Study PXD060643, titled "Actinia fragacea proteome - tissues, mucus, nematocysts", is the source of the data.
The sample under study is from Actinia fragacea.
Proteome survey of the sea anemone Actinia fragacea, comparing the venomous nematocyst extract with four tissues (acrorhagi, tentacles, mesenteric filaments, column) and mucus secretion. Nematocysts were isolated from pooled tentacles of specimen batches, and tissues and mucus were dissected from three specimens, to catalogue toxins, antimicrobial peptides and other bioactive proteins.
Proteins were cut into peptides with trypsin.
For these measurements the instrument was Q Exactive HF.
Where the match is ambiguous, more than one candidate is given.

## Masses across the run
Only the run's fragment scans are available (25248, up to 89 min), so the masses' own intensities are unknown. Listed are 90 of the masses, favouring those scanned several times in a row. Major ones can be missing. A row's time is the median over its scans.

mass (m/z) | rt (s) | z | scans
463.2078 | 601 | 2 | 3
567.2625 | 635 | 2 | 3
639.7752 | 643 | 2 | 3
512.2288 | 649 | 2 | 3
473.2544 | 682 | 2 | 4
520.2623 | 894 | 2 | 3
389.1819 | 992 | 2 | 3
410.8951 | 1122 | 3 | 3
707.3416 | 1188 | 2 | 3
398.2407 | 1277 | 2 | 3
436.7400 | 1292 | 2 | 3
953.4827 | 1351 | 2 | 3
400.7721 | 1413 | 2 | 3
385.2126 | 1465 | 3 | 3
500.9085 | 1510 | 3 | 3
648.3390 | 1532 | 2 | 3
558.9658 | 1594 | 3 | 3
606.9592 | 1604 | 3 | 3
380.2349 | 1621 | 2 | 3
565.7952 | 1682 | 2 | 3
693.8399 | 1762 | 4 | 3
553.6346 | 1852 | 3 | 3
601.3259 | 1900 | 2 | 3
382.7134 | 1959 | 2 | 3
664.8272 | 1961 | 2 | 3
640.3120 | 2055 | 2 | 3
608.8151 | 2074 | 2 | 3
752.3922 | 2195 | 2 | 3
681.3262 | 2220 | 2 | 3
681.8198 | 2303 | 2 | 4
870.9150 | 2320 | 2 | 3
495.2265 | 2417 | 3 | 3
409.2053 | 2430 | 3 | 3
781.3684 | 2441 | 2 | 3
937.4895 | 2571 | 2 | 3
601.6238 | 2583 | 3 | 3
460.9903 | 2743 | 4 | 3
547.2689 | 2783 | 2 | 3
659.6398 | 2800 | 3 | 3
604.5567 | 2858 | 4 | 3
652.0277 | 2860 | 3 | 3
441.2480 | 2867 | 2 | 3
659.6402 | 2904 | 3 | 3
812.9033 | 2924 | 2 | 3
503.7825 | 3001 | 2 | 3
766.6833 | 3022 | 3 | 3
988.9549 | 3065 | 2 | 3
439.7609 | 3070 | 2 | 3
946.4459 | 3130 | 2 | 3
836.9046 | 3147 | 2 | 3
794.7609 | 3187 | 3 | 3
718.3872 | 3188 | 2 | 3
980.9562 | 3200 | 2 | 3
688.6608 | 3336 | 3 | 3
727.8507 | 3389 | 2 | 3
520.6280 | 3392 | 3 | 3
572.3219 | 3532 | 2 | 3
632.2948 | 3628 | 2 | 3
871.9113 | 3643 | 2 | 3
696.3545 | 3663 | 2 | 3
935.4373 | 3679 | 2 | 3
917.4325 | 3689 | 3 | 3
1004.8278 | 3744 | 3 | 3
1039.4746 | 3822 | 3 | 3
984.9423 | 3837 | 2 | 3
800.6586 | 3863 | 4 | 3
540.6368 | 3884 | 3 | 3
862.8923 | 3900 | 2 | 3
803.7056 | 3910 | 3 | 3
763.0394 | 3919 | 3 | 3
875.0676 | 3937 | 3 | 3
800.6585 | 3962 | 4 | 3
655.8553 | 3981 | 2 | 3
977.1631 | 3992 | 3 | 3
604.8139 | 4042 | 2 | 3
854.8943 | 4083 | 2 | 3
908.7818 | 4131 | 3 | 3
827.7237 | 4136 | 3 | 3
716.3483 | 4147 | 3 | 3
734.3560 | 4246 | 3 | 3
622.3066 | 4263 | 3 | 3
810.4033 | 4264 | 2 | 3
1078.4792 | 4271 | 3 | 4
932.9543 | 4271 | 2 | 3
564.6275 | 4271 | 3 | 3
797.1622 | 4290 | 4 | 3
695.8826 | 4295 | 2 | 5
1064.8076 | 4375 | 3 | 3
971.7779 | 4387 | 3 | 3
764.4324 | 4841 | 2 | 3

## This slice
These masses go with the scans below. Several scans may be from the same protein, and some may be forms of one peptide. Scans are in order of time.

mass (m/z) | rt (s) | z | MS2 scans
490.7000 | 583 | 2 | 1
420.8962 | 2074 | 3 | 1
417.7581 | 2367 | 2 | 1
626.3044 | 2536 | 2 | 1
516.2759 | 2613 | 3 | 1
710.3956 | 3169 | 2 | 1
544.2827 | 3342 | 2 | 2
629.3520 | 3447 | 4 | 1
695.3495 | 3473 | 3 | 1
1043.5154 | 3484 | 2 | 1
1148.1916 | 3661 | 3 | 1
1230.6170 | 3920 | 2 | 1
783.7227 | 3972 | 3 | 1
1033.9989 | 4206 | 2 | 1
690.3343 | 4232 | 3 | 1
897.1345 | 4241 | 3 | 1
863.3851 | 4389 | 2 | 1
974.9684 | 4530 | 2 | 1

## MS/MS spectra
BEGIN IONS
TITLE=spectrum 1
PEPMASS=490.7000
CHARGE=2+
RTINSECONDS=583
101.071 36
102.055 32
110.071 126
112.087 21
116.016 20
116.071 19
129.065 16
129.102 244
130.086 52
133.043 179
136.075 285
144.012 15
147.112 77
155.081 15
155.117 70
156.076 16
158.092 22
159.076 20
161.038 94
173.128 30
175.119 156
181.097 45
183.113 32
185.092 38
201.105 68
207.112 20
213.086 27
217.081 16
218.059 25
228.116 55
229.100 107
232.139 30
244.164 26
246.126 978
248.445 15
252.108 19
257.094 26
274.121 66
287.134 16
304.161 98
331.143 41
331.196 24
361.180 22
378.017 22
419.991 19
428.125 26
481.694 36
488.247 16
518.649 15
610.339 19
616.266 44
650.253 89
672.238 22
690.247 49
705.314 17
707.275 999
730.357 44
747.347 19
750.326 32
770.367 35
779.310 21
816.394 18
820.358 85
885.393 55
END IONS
Ion assignments: y1 +R at 175.119, y2 +E at 304.161, y5 +C(cam)GE at 650.253, y6 +G at 707.275, y7 +I at 820.358, b2 +C(cam)I at 274.121, b3 +G at 331.143, y1-NH3 at 158.092, y2-NH3 at 287.134, y6-NH3 at 690.247, a1 at 133.043, a2 at 246.126, precursor-H2O(2+) at 481.694, int GC(cam) at 218.059, immonium E at 102.055, immonium R-NH3 at 112.087
Plausible peptides:
1) C(cam)IGC(cam)GEER (0.99)

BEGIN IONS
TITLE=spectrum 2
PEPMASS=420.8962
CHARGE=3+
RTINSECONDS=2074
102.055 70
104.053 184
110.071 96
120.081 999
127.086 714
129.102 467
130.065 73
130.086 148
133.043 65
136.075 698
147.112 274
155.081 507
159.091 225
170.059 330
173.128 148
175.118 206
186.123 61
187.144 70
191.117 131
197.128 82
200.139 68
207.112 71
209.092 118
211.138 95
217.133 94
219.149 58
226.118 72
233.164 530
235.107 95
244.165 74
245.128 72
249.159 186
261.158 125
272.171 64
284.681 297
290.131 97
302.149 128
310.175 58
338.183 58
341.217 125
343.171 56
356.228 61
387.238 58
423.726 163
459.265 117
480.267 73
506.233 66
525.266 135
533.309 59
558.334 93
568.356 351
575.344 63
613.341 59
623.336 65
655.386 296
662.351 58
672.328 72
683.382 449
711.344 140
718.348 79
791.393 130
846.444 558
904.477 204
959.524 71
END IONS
Ion assignments: y1 +K at 147.112, y2 +P at 244.165, y3 +P at 341.217, y4(2+) +R at 249.159, y5 +A at 568.356, y5(2+) at 284.681, y6 +D at 683.382, y7 +Y at 846.444, y7(2+) at 423.726, y8 +L at 959.524, y8(2+) at 480.267, b2 +GP at 155.081, b3 +F at 302.149, y1-H2O at 129.102, y1-NH3 at 130.086, a2 at 127.086, int PF-CO at 217.133, int FL-CO at 233.164, int PF at 245.128, int FL at 261.158, int DAR at 343.171, int YDAR at 506.233, immonium F at 120.081, immonium Y at 136.075
Plausible peptides:
1) GPFLYDARPPK (0.99)

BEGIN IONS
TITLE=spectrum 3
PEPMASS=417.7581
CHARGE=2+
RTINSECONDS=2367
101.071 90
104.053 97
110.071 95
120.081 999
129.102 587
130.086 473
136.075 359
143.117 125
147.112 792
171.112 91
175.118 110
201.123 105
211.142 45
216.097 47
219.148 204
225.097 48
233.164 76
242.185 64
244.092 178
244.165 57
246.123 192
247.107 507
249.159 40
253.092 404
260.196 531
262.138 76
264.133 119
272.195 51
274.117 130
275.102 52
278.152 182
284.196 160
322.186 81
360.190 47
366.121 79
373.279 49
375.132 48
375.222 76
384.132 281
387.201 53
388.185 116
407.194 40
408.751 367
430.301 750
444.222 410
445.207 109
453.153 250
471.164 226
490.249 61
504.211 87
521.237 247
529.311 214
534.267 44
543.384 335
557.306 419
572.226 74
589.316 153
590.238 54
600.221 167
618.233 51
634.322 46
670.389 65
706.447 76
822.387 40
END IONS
Ion assignments: y1 +K at 147.112, y2 +I at 260.196, y3 +I at 373.279, y4 +G at 430.301, y5 +L at 543.384, y5(2+) at 272.195, y6 +Y at 706.447, y1-H2O at 129.102, y1-NH3 at 130.086, y2-H2O at 242.185, b2-H2O at 274.117, b2-NH3 at 275.102, b3-H2O at 387.201, b3-NH3 at 388.185, b4-H2O at 444.222, b4-NH3 at 445.207, b5-H2O at 557.306, b6-H2O at 670.389, a1 at 101.071, a2 at 264.133, precursor-H2O(2+) at 408.751, int LG-CO at 143.117, int LG at 171.112, int LGI at 284.196, immonium Y at 136.075
Plausible peptides:
1) QYLGIIK (0.98)
Probable co-eluting peptide: DHMSFINEMK/3 at m/z 417.86, with b2 at 253.092, y2 at 278.152, b3 at 384.132, y3 at 407.194, b4 at 471.164, y4 at 521.237, b5 at 618.233, y5 at 634.322

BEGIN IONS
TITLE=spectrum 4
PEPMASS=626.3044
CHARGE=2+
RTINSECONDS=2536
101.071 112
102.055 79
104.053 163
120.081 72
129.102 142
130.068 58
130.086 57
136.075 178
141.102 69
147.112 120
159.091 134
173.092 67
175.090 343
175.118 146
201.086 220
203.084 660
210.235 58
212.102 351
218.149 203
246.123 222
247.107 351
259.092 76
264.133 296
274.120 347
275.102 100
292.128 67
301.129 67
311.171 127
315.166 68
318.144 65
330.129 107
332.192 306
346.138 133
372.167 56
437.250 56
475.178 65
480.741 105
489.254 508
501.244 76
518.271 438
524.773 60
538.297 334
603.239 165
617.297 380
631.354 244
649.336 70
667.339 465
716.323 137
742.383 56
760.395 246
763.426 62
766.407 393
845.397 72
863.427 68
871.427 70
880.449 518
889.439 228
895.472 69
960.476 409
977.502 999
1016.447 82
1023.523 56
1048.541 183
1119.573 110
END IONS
Ion assignments: y1 +K at 147.112, y2 +A at 218.149, y3 +N at 332.192, y4 +W at 518.271, y5 +I at 631.354, y6 +E at 760.395, y7 +E at 889.439, y8 +A at 960.476, y8(2+) at 480.741, b2 +QY at 292.128, y1-H2O at 129.102, y1-NH3 at 130.086, y3-NH3 at 315.166, y4-NH3 at 501.244, y6-H2O at 742.383, y7-H2O at 871.427, b2-H2O at 274.120, b2-NH3 at 275.102, b3-NH3 at 346.138, b4-NH3 at 475.178, b5-H2O at 603.239, b6-H2O at 716.323, b8-H2O at 1016.447, a1 at 101.071, a2 at 264.133, precursor-H2O(2+) at 617.297, int AEE at 330.129, int WNA at 372.167, immonium E at 102.055, immonium Y at 136.075, immonium W at 159.091
Plausible peptides:
1) QYAEEIWNAK (0.99)

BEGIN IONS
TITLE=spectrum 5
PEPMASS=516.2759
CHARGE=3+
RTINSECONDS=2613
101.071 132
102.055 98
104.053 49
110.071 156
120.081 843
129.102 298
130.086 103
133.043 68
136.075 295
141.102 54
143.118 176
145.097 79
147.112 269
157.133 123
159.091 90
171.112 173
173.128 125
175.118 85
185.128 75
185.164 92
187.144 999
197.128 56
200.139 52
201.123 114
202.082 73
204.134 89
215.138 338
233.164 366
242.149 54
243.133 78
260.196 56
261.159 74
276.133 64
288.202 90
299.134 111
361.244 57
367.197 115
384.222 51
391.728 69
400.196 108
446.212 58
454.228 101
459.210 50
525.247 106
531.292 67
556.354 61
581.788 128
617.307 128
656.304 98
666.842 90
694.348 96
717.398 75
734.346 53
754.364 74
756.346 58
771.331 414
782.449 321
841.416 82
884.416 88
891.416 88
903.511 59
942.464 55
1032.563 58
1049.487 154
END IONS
Ion assignments: y1 +K at 147.112, y2 +L at 260.196, y3 +T at 361.244, y6 +DYD at 754.364, y7 +H at 891.416, y7(2+) at 446.212, y9 +GT at 1049.487, y9(2+) at 525.247, y10(2+) +I at 581.788, y11(2+) +A at 617.307, y12(2+) +V at 666.842, b2 +TL at 215.138, y1-H2O at 129.102, y1-NH3 at 130.086, b2-H2O at 197.128, a2 at 187.144, int AIG at 242.149, immonium H at 110.071, immonium Y at 136.075
Plausible peptides:
1) TLVAIGTHDYDTLK (0.99)

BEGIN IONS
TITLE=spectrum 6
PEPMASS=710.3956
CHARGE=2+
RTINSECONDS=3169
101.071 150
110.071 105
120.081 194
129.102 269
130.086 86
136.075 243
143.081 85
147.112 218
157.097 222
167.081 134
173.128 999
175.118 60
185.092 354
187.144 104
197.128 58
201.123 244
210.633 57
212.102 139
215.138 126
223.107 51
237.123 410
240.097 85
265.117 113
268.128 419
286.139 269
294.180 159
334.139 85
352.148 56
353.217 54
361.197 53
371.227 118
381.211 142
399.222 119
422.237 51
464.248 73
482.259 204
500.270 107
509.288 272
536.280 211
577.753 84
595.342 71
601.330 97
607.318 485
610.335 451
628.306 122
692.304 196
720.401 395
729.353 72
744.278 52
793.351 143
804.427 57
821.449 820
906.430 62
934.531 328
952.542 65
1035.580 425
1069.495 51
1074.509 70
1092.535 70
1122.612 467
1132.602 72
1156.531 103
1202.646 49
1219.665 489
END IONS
Ion assignments: y1 +K at 147.112, y2 +F at 294.180, y3 +Q at 422.237, y4 +N at 536.280, y5 +A at 607.318, y6 +I at 720.401, y7 +T at 821.449, y8 +L at 934.531, y9 +T at 1035.580, y10 +S at 1122.612, y11 +P at 1219.665, y11(2+) at 610.335, b2 +TV at 201.123, y1-H2O at 129.102, y1-NH3 at 130.086, y7-NH3 at 804.427, y9-H2O(2+) at 509.288, y11-NH3 at 1202.646, y11-H2O(2+) at 601.330, a2 at 173.128, int PS-CO at 157.097, int PS-H2O at 167.081, int PS at 185.092, int TL-CO at 187.144, int VP at 197.128, int TL at 215.138, int PST-H2O at 268.128, int PST at 286.139, int PSTL at 399.222, int PSTLT at 500.270, immonium Q at 101.071, immonium F at 120.081
Plausible peptides:
1) TVPSTLTIANQFK (0.99)
Probable co-eluting peptide: TYSYLTPDM(ox)WK/2 at m/z 710.83, with b2 at 265.117, b3 at 352.148, y5 at 692.304, y6 at 793.351, y7 at 906.430, y8 at 1069.495, y9 at 1156.531

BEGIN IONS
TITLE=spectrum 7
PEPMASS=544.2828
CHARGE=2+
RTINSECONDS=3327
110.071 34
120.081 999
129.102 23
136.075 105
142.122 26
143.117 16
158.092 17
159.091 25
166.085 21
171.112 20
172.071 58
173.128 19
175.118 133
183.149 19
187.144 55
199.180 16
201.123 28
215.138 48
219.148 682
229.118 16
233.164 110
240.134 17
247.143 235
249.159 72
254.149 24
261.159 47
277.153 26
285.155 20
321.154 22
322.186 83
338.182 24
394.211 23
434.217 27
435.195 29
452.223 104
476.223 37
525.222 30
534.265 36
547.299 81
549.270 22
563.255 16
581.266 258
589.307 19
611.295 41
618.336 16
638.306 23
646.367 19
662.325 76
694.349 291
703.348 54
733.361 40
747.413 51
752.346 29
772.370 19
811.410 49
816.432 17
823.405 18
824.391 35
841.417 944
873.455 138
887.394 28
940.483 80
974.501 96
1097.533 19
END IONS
Ion assignments: y1 +R at 175.118, y2 +Y at 338.182, y3 +N at 452.223, y4 +E at 581.266, y5 +L at 694.349, y6 +F at 841.417, y7 +V at 940.483, b2 +FV at 247.143, b3 +F at 394.211, y1-NH3 at 158.092, y2-NH3 at 321.154, y3-NH3 at 435.195, y4-H2O at 563.255, y6-H2O at 823.405, y6-NH3 at 824.391, a2 at 219.148, int FL-CO at 233.164, int FL at 261.159, immonium F at 120.081, immonium Y at 136.075
Plausible peptides:
1) FVFLENYR (0.99)

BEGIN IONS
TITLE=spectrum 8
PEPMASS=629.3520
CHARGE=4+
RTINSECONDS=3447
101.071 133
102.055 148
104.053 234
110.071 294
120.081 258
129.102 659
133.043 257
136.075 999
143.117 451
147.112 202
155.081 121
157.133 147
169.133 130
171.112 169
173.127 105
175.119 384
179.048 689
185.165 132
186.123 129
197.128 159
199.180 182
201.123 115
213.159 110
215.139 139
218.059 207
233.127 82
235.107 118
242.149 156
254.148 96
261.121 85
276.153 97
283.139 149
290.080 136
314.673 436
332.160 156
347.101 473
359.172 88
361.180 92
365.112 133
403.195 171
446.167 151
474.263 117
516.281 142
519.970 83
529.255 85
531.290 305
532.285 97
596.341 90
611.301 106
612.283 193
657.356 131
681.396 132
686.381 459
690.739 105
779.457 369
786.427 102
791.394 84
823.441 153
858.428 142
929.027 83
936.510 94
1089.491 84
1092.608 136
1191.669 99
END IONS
Ion assignments: y1 +R at 175.119, y6 at 686.381, y7 +H at 823.441, y8 +L at 936.510, y10 +GV at 1092.608, y11 +V at 1191.669, y11(2+) at 596.341, y13(2+) +GI at 681.396, y15(2+) +PV at 779.457, y15(3+) at 519.970, y18(2+) +NGK at 929.027, b2 +C(cam)G at 218.059, b3 +E at 347.101, b4 +V at 446.167, a1 at 133.043, int PVG at 254.148, immonium E at 102.055, immonium H at 110.071
Plausible peptides:
1) C(cam)GEVIVNGKPVGIVGVLHPDVISR (0.99)

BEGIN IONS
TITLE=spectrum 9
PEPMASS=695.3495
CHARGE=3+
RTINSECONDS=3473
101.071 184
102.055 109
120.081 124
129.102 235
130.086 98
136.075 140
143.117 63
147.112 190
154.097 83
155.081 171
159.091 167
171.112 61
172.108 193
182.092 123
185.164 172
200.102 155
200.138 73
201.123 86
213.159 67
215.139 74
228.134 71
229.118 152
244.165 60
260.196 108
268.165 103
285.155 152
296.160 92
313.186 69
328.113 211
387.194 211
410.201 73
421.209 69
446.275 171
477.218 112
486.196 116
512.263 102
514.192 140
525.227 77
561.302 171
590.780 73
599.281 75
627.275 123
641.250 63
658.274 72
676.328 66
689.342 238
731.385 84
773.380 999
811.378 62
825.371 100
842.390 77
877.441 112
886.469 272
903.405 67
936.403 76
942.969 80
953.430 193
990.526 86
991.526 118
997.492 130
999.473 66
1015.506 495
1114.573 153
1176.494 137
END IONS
Ion assignments: y1 +K at 147.112, y2 +L at 260.196, y3 +W at 446.275, y4 +D at 561.302, y5 +D at 676.328, y6 +P at 773.380, y6(2+) at 387.194, y7 +L at 886.469, y8 +E at 1015.506, y9 +V at 1114.573, y16(2+) at 942.969, b2 +QA at 200.102, b3 +I at 313.186, b8 at 842.390, y1-H2O at 129.102, y1-NH3 at 130.086, y8-H2O at 997.492, b2-H2O at 182.092, b3-NH3 at 296.160, b4-H2O at 410.201, b5-H2O at 525.227, b8-NH3 at 825.371, b9-NH3 at 953.430, b9-NH3(2+) at 477.218, b11-H2O(2+) at 590.780, a1 at 101.071, a2 at 172.108, precursor-H2O(3+) at 689.342, int QV-CO at 200.138, int ID-CO at 201.123, int QV at 228.134, int ID at 229.118, int PDD at 328.113, int PDDW at 514.192, int PDDWL at 627.275, immonium E at 102.055, immonium W at 159.091
Plausible peptides:
1) QAIDDKGNQVELPDDWLK (0.99)

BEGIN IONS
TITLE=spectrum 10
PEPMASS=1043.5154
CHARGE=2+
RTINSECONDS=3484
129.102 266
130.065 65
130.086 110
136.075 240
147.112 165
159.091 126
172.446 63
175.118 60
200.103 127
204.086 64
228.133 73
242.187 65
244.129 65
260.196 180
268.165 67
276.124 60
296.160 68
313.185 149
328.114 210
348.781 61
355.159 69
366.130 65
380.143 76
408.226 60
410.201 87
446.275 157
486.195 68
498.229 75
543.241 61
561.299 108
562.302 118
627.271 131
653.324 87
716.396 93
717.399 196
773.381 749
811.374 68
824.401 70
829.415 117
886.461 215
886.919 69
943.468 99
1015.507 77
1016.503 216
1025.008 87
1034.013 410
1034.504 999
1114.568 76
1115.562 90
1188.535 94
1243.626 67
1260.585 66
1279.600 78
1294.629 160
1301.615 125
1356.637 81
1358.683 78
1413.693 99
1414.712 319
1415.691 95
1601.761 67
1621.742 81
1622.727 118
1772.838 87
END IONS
Ion assignments: y1 +K at 147.112, y2 +L at 260.196, y3 +W at 446.275, y4 +D at 561.299, y6 +PD at 773.381, y7 +L at 886.461, y8 +E at 1015.507, y9 +V at 1114.568, y10 +Q(deam) at 1243.626, y12 +GN at 1414.712, y14(2+) +DK at 829.415, y15 +D at 1772.838, y15(2+) at 886.919, y16(2+) +I at 943.468, b2 +QA at 200.103, b3 +I at 313.185, b5 +DD at 543.241, y1-H2O at 129.102, y1-NH3 at 130.086, y2-H2O at 242.187, b3-NH3 at 296.160, b4-H2O at 410.201, b6-H2O at 653.324, b8-H2O at 824.401, b12-H2O at 1294.629, b15-H2O at 1621.742, b15-NH3 at 1622.727, b15-H2O(2+) at 811.374, precursor-H2O(2+) at 1034.013, precursor-NH3(2+) at 1034.504, int DK at 244.129, int PDD at 328.114, immonium W at 159.091, y4 isotope at 562.302, y8 isotope at 1016.503, y9 isotope at 1115.562
Plausible peptides:
1) QAIDDKGNQ(deam)VELPDDWLK picked at isotope +1 (0.65)
2) QAIDDKGN(deam)QVELPDDWLK picked at isotope +1 (0.25)

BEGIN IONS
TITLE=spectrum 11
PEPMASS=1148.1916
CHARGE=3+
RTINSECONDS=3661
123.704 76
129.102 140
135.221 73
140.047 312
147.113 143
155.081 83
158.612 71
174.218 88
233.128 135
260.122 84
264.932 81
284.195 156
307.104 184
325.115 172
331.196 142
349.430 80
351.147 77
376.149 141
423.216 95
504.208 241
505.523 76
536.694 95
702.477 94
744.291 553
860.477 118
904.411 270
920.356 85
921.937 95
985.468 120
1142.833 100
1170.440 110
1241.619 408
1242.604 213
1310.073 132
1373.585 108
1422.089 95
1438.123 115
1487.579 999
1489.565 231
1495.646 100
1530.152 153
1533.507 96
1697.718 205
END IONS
Ion assignments: y9 at 1170.440, y12 +PGY at 1487.579, y12(2+) at 744.291, y14 +PI at 1697.718, b3 +WVH at 423.216, b7 at 860.477, b10 +YAM(ox) at 1241.619, int PYD at 376.149, int PYDQ at 504.208
Plausible peptides:
1) WVHPQIVYAM(ox)PYDQPIPGYC(cam)NNTC(cam)NTMR picked at isotope +1 (0.55)

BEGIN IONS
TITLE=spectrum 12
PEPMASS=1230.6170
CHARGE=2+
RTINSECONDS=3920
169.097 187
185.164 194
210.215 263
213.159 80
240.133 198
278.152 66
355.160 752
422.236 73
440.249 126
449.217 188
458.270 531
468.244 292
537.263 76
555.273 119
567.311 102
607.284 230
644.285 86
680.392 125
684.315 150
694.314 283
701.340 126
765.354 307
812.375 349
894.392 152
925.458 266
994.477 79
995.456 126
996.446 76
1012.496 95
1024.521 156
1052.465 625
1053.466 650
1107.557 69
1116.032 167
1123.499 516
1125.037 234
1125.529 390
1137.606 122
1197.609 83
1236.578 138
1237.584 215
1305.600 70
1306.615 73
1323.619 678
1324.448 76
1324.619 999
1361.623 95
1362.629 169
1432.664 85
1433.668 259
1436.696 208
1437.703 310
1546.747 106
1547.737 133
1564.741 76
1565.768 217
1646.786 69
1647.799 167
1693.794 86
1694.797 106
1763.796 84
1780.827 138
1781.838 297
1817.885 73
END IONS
Ion assignments: y2 +MK at 278.152, y4 +GN at 449.217, y6 +GT at 607.284, y7 +S at 694.314, y8 +A at 765.354, y9 +E at 894.392, y11 +GT at 1052.465, y12 +A at 1123.499, y13 +L at 1236.578, y14 +S at 1323.619, y15 +I at 1436.696, y16 +Q at 1564.741, y17 +E at 1693.794, y18 +S at 1780.827, b2 +VI at 213.159, b6 at 567.311, b7 +L at 680.392, b10 +SEQ at 1024.521, b11 +I at 1137.606, y14-H2O at 1305.600, y16-H2O at 1546.747, y16-NH3 at 1547.737, y18-NH3 at 1763.796, y20-NH3(2+) at 996.446, y23-NH3(2+) at 1116.032, a2 at 185.164, int PAA at 240.133, int PAAD at 355.160, int PAADL at 468.244, int PAADLS at 555.273, y11 isotope at 1053.466, y14 isotope at 1324.619, y15 isotope at 1437.703, y17 isotope at 1694.797
Plausible peptides:
1) VIPAADLSEQISLAGTEASGTGNMK (0.99)

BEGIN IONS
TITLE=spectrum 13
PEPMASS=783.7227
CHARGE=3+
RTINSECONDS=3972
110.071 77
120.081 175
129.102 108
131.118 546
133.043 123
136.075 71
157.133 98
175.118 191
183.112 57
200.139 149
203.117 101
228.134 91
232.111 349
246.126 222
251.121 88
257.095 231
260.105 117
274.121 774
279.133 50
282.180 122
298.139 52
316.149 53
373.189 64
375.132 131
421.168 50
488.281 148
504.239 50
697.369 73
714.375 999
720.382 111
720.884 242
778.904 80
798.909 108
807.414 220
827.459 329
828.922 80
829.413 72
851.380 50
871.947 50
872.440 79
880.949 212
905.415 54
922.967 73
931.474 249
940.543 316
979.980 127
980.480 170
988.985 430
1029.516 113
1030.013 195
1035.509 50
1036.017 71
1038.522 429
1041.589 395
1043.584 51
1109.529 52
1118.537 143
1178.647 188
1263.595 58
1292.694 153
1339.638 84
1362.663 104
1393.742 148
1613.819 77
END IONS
Ion assignments: y1 +R at 175.118, y4 +ALE at 488.281, y6 +PE at 714.375, y7 +L at 827.459, y8 +L at 940.543, y9 +T at 1041.589, y10 +H at 1178.647, y11 +N at 1292.694, y12 +T at 1393.742, y12(2+) at 697.369, y13(2+) +Y at 778.904, y14 +G at 1613.819, y14(2+) at 807.414, y15(2+) +F at 880.949, y16(2+) +T at 931.474, y17(2+) +D at 988.985, y18(2+) +V at 1038.522, y19(2+) +C(cam) at 1118.537, b2 +IC(cam) at 274.121, b3 +V at 373.189, y14-NH3(2+) at 798.909, y15-H2O(2+) at 871.947, y15-NH3(2+) at 872.440, y16-NH3(2+) at 922.967, y17-H2O(2+) at 979.980, y17-NH3(2+) at 980.480, y18-H2O(2+) at 1029.516, y18-NH3(2+) at 1030.013, y19-H2O(2+) at 1109.529, a2 at 246.126, int C(cam)V-CO at 232.111, int C(cam)V at 260.105, int PEA at 298.139, int VDT at 316.149, int C(cam)VD at 375.132, int DTFG at 421.168, immonium H at 110.071, immonium F at 120.081, immonium C(cam) at 133.043, immonium Y at 136.075
Plausible peptides:
1) IC(cam)VDTFGYTNHTLLPEALER (0.99)

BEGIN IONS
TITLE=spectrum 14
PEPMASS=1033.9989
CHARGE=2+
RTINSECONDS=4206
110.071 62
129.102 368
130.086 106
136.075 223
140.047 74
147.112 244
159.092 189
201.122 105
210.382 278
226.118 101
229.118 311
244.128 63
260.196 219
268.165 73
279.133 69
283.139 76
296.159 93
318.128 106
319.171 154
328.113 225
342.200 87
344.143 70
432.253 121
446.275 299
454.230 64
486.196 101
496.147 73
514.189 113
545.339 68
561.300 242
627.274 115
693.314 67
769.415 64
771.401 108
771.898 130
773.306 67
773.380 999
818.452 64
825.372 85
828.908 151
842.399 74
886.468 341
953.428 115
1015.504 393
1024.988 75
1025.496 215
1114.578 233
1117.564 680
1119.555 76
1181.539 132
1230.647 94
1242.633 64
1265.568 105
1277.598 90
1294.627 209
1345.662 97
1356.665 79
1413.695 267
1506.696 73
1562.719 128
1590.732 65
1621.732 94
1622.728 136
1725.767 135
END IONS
Against scan 9, this peptide measures about 17.04 Da lighter. Shared peaks include scan 9's y1, y2, y3, y4, y6, y7, y8 and y9.
Ion assignments: y1 +K at 147.112, y2 +L at 260.196, y3 +W at 446.275, y4 +D at 561.300, y6 +PD at 773.380, y7 +L at 886.468, y8 +E at 1015.504, y9 +V at 1114.578, y10 +Q at 1242.633, y11 +N at 1356.665, y12 +G at 1413.695, y13(2+) +K at 771.401, y14(2+) +D at 828.908, b3 +(pyro)-QAI at 296.159, b8 at 825.372, b9 +Q at 953.428, b11 +VE at 1181.539, b12 +L at 1294.627, b14 +PD at 1506.696, b15 +D at 1621.732, y1-H2O at 129.102, y1-NH3 at 130.086, b3-NH3 at 279.133, b7-H2O at 693.314, b12-NH3 at 1277.598, a3 at 268.165, precursor-H2O(2+) at 1024.988, precursor-NH3(2+) at 1025.496, int ID-CO at 201.122, int ID at 229.118, int DK at 244.128, int PDD at 328.113, int VEL at 342.200, int IDD at 344.143, int PDDW at 514.189, int PDDWL at 627.274, immonium W at 159.092, y13(2+) isotope at 771.898, b15 isotope at 1622.728
Plausible peptides:
1) (pyro)-QAIDDKGNQVELPDDWLK (0.90)

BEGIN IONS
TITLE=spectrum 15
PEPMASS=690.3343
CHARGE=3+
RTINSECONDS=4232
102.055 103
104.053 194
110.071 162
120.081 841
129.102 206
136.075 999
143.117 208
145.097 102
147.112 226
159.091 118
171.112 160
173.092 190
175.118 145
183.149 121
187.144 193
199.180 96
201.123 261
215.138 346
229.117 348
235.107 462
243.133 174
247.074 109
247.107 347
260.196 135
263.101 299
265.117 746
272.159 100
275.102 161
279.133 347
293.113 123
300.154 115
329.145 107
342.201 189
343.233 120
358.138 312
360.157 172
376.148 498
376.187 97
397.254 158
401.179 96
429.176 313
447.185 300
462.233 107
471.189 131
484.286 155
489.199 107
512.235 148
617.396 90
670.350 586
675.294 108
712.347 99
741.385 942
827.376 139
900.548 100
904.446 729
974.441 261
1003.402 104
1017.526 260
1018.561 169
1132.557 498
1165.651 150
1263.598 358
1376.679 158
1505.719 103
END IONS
Ion assignments: y1 +K at 147.112, y2 +L at 260.196, y3 +H at 397.254, y4 +S at 484.286, y6 +GE at 670.350, y7 +A at 741.385, y8 +Y at 904.446, y9 +L at 1017.526, y10 +D at 1132.557, y11 +M at 1263.598, y12 +L at 1376.679, y13 +E at 1505.719, b2 +EY at 293.113, y1-H2O at 129.102, b2-H2O at 275.102, b3-H2O at 376.148, b4-H2O at 447.185, b6-H2O at 675.294, a1 at 102.055, a2 at 265.117, int AV-CO at 143.117, int TA-CO at 145.097, int AV at 171.112, int TA at 173.092, int VE-CO at 201.123, int EL-CO at 215.138, int VE at 229.117, int YA at 235.107, int EL at 243.133, int MD at 247.074, int TAV at 272.159, int AVE at 300.154, int VEL at 342.201, int LMD at 360.157, int ELMD at 489.199, immonium M at 104.053, immonium H at 110.071, immonium Y at 136.075
Plausible peptides:
1) EYTAVELMDLYAGESHLK (0.99)

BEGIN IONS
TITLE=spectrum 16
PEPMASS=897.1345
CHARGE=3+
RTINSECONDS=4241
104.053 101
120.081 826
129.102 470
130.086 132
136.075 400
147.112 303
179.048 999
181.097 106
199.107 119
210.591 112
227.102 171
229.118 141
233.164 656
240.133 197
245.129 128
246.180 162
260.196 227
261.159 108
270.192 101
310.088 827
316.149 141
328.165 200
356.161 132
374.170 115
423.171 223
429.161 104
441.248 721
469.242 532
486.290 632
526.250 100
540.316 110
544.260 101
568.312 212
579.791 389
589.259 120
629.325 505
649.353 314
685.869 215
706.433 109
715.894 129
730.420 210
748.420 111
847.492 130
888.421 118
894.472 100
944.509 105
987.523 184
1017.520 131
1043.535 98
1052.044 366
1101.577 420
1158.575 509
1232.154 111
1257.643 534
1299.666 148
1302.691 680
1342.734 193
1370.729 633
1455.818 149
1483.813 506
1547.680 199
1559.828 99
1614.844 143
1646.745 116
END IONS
Ion assignments: y1 +K at 147.112, y2 +L at 260.196, y4 +PE at 486.290, y5 +Y at 649.353, y6 +V at 748.420, y7 +V at 847.492, y12 at 1302.691, y13(2+) +K at 715.894, y14 +E at 1559.828, y16(2+) +EV at 894.472, y18(2+) +SV at 987.523, y19(2+) +E at 1052.044, y20(2+) +V at 1101.577, b2 +EP at 227.102, b3 +F at 374.170, y1-H2O at 129.102, y1-NH3 at 130.086, y19-NH3(2+) at 1043.535, b3-H2O at 356.161, b4-H2O at 469.242, b5-H2O at 568.312, a2 at 199.107, int VES at 316.149, immonium F at 120.081, immonium Y at 136.075
Plausible peptides:
1) EPFIVESVEVEKPDGSVVVYPELK picked at isotope +1 (0.99)

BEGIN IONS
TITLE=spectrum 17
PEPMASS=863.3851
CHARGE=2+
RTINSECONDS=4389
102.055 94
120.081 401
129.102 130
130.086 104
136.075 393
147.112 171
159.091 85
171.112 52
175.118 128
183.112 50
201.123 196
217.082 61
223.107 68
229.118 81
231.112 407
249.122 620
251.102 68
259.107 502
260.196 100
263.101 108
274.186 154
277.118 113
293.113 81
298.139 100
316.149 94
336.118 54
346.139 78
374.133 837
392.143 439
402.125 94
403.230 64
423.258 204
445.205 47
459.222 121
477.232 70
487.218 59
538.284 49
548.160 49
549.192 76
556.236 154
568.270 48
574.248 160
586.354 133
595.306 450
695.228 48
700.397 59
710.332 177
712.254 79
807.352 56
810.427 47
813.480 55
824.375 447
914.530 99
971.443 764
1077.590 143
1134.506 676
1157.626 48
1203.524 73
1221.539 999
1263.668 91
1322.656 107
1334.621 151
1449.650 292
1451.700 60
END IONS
Ion assignments: y1 +K at 147.112, y2 +I at 260.196, y3 +Y at 423.258, y4 +D at 538.284, y5 +G at 595.306, y6 +D at 710.332, y7 +N at 824.375, y8 +F at 971.443, y9 +Y at 1134.506, y10 +S at 1221.539, y11 +L at 1334.621, y12 +D at 1449.650, b2 +EF at 277.118, b3 +D at 392.143, y1-H2O at 129.102, y1-NH3 at 130.086, y7-NH3 at 807.352, y10-H2O at 1203.524, b2-H2O at 259.107, b3-H2O at 374.133, b4-H2O at 487.218, b5-H2O at 574.248, a1 at 102.055, a2 at 249.122, int LS-H2O at 183.112, int LS at 201.123, int SY-CO at 223.107, int DL at 229.118, int SY at 251.102, int FD at 263.101, int DLS-H2O at 298.139, int DLS at 316.149, int GDY at 336.118, int NDGD at 402.125, immonium F at 120.081, immonium Y at 136.075
Plausible peptides:
1) EFDLSYFNDGDYIK (0.99)

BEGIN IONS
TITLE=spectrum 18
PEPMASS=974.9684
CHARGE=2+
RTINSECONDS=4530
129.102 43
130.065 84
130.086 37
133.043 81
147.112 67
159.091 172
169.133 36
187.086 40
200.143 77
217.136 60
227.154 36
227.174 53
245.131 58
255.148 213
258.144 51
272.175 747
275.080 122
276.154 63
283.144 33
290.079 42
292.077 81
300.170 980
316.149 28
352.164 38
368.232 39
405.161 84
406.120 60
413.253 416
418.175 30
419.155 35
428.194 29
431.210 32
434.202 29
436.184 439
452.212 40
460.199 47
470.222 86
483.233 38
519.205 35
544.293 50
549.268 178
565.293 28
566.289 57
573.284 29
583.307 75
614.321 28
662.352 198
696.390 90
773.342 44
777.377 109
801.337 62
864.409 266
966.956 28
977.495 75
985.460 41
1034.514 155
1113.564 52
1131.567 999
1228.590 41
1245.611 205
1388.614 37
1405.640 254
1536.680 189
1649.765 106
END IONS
Ion assignments: y1 +K at 147.112, y2 +E at 276.154, y3 +C(cam) at 436.184, y4 +I at 549.268, y5 +L at 662.352, y6 +D at 777.377, y7 +S at 864.409, y8 +L at 977.495, y9 +G at 1034.514, y10 +P at 1131.567, y10(2+) at 566.289, y11 +N at 1245.611, y12 +C(cam) at 1405.640, y13 +M at 1536.680, y14 +L at 1649.765, b2 +WL at 300.170, b3 +L at 413.253, b4 +M at 544.293, y1-H2O at 129.102, y1-NH3 at 130.086, y2-H2O at 258.144, y3-H2O at 418.175, y3-NH3 at 419.155, y10-H2O at 1113.564, y11-NH3 at 1228.590, y12-NH3 at 1388.614, b6-NH3 at 801.337, a2 at 272.175, int LM-CO at 217.136, int LL at 227.174, int LM at 245.131, int C(cam)N at 275.080, int C(cam)E at 290.079, int MC(cam) at 292.077, int LSD at 316.149, int LMC(cam) at 405.161, int MC(cam)N at 406.120, int PGLSD at 470.222, int LMC(cam)N at 519.205, int PGLSDL at 583.307, immonium C(cam) at 133.043, immonium W at 159.091
Plausible peptides:
1) WLLMC(cam)NPGLSDLIC(cam)EK (0.99)

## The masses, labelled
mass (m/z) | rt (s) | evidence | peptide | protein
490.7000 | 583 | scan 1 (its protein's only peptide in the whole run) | C(cam)IGC(cam)GEER | Proteasome inhibitor PI31 subunit (A0A6P8IAU1) (rests on one peptide)
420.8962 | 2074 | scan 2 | GPFLYDARPPK | Phenylalanine--tRNA ligase beta subunit (A0A6P8IBR1)
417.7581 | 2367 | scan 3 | QYLGIIK | Phenylalanine--tRNA ligase beta subunit (A0A6P8IBR1)
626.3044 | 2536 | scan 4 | QYAEEIWNAK | Alpha-1,4 glucan phosphorylase (A0A6P8HU41)
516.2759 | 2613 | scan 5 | TLVAIGTHDYDTLK | Phenylalanine--tRNA ligase beta subunit (A0A6P8IBR1)
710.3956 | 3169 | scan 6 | TVPSTLTIANQFK | Phenylalanine--tRNA ligase beta subunit (A0A6P8IBR1)
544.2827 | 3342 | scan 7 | FVFLENYR | Alpha-1,4 glucan phosphorylase (A0A6P8HU41)
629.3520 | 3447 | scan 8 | C(cam)GEVIVNGKPVGIVGVLHPDVISR | Phenylalanine--tRNA ligase beta subunit (A0A6P8IBR1)
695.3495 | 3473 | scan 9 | QAIDDKGNQVELPDDWLK | Alpha-1,4 glucan phosphorylase (A0A6P8HU41)
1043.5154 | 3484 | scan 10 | QAIDDKGNQ(deam)VELPDDWLK picked at isotope +1 (uncertain) | Alpha-1,4 glucan phosphorylase (A0A6P8HU41)
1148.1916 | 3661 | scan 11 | WVHPQIVYAM(ox)PYDQPIPGYC(cam)NNTC(cam)NTMR picked at isotope +1 (uncertain) | Alpha-1,4 glucan phosphorylase (A0A6P8HU41), if the peptide is right
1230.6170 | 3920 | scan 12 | VIPAADLSEQISLAGTEASGTGNMK | Alpha-1,4 glucan phosphorylase (A0A6P8HU41)
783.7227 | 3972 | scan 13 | IC(cam)VDTFGYTNHTLLPEALER | Alpha-1,4 glucan phosphorylase (A0A6P8HU41)
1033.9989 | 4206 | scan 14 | (pyro)-QAIDDKGNQVELPDDWLK | Alpha-1,4 glucan phosphorylase (A0A6P8HU41)
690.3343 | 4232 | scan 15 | EYTAVELMDLYAGESHLK | Phenylalanine--tRNA ligase beta subunit (A0A6P8IBR1)
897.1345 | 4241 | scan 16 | EPFIVESVEVEKPDGSVVVYPELK picked at isotope +1 | Phenylalanine--tRNA ligase beta subunit (A0A6P8IBR1)
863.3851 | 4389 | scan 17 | EFDLSYFNDGDYIK | Alpha-1,4 glucan phosphorylase (A0A6P8HU41)
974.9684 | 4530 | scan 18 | WLLMC(cam)NPGLSDLIC(cam)EK | Alpha-1,4 glucan phosphorylase (A0A6P8HU41)

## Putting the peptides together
- Scans 2, 3, 5, 6, 8, 15 and 16: 7 peptides of Phenylalanine--tRNA ligase beta subunit (LOC116300149, A0A6P8IBR1, Actinia tenebrosa). These scans cover residues 148-172, 184-208, 273-296, 373-385 and 546-569 of its 587 residues.
- Scans 4, 7, 9, 10, 12, 13, 14, 17 and 18: 7 peptides of Alpha-1,4 glucan phosphorylase (LOC116296092, A0A6P8HU41, Actinia tenebrosa). These scans cover residues 170-187, 255-268, 371-390, 495-510, 646-653, 660-684 and 823-832 of its 845 residues. Scan 11 may belong here too.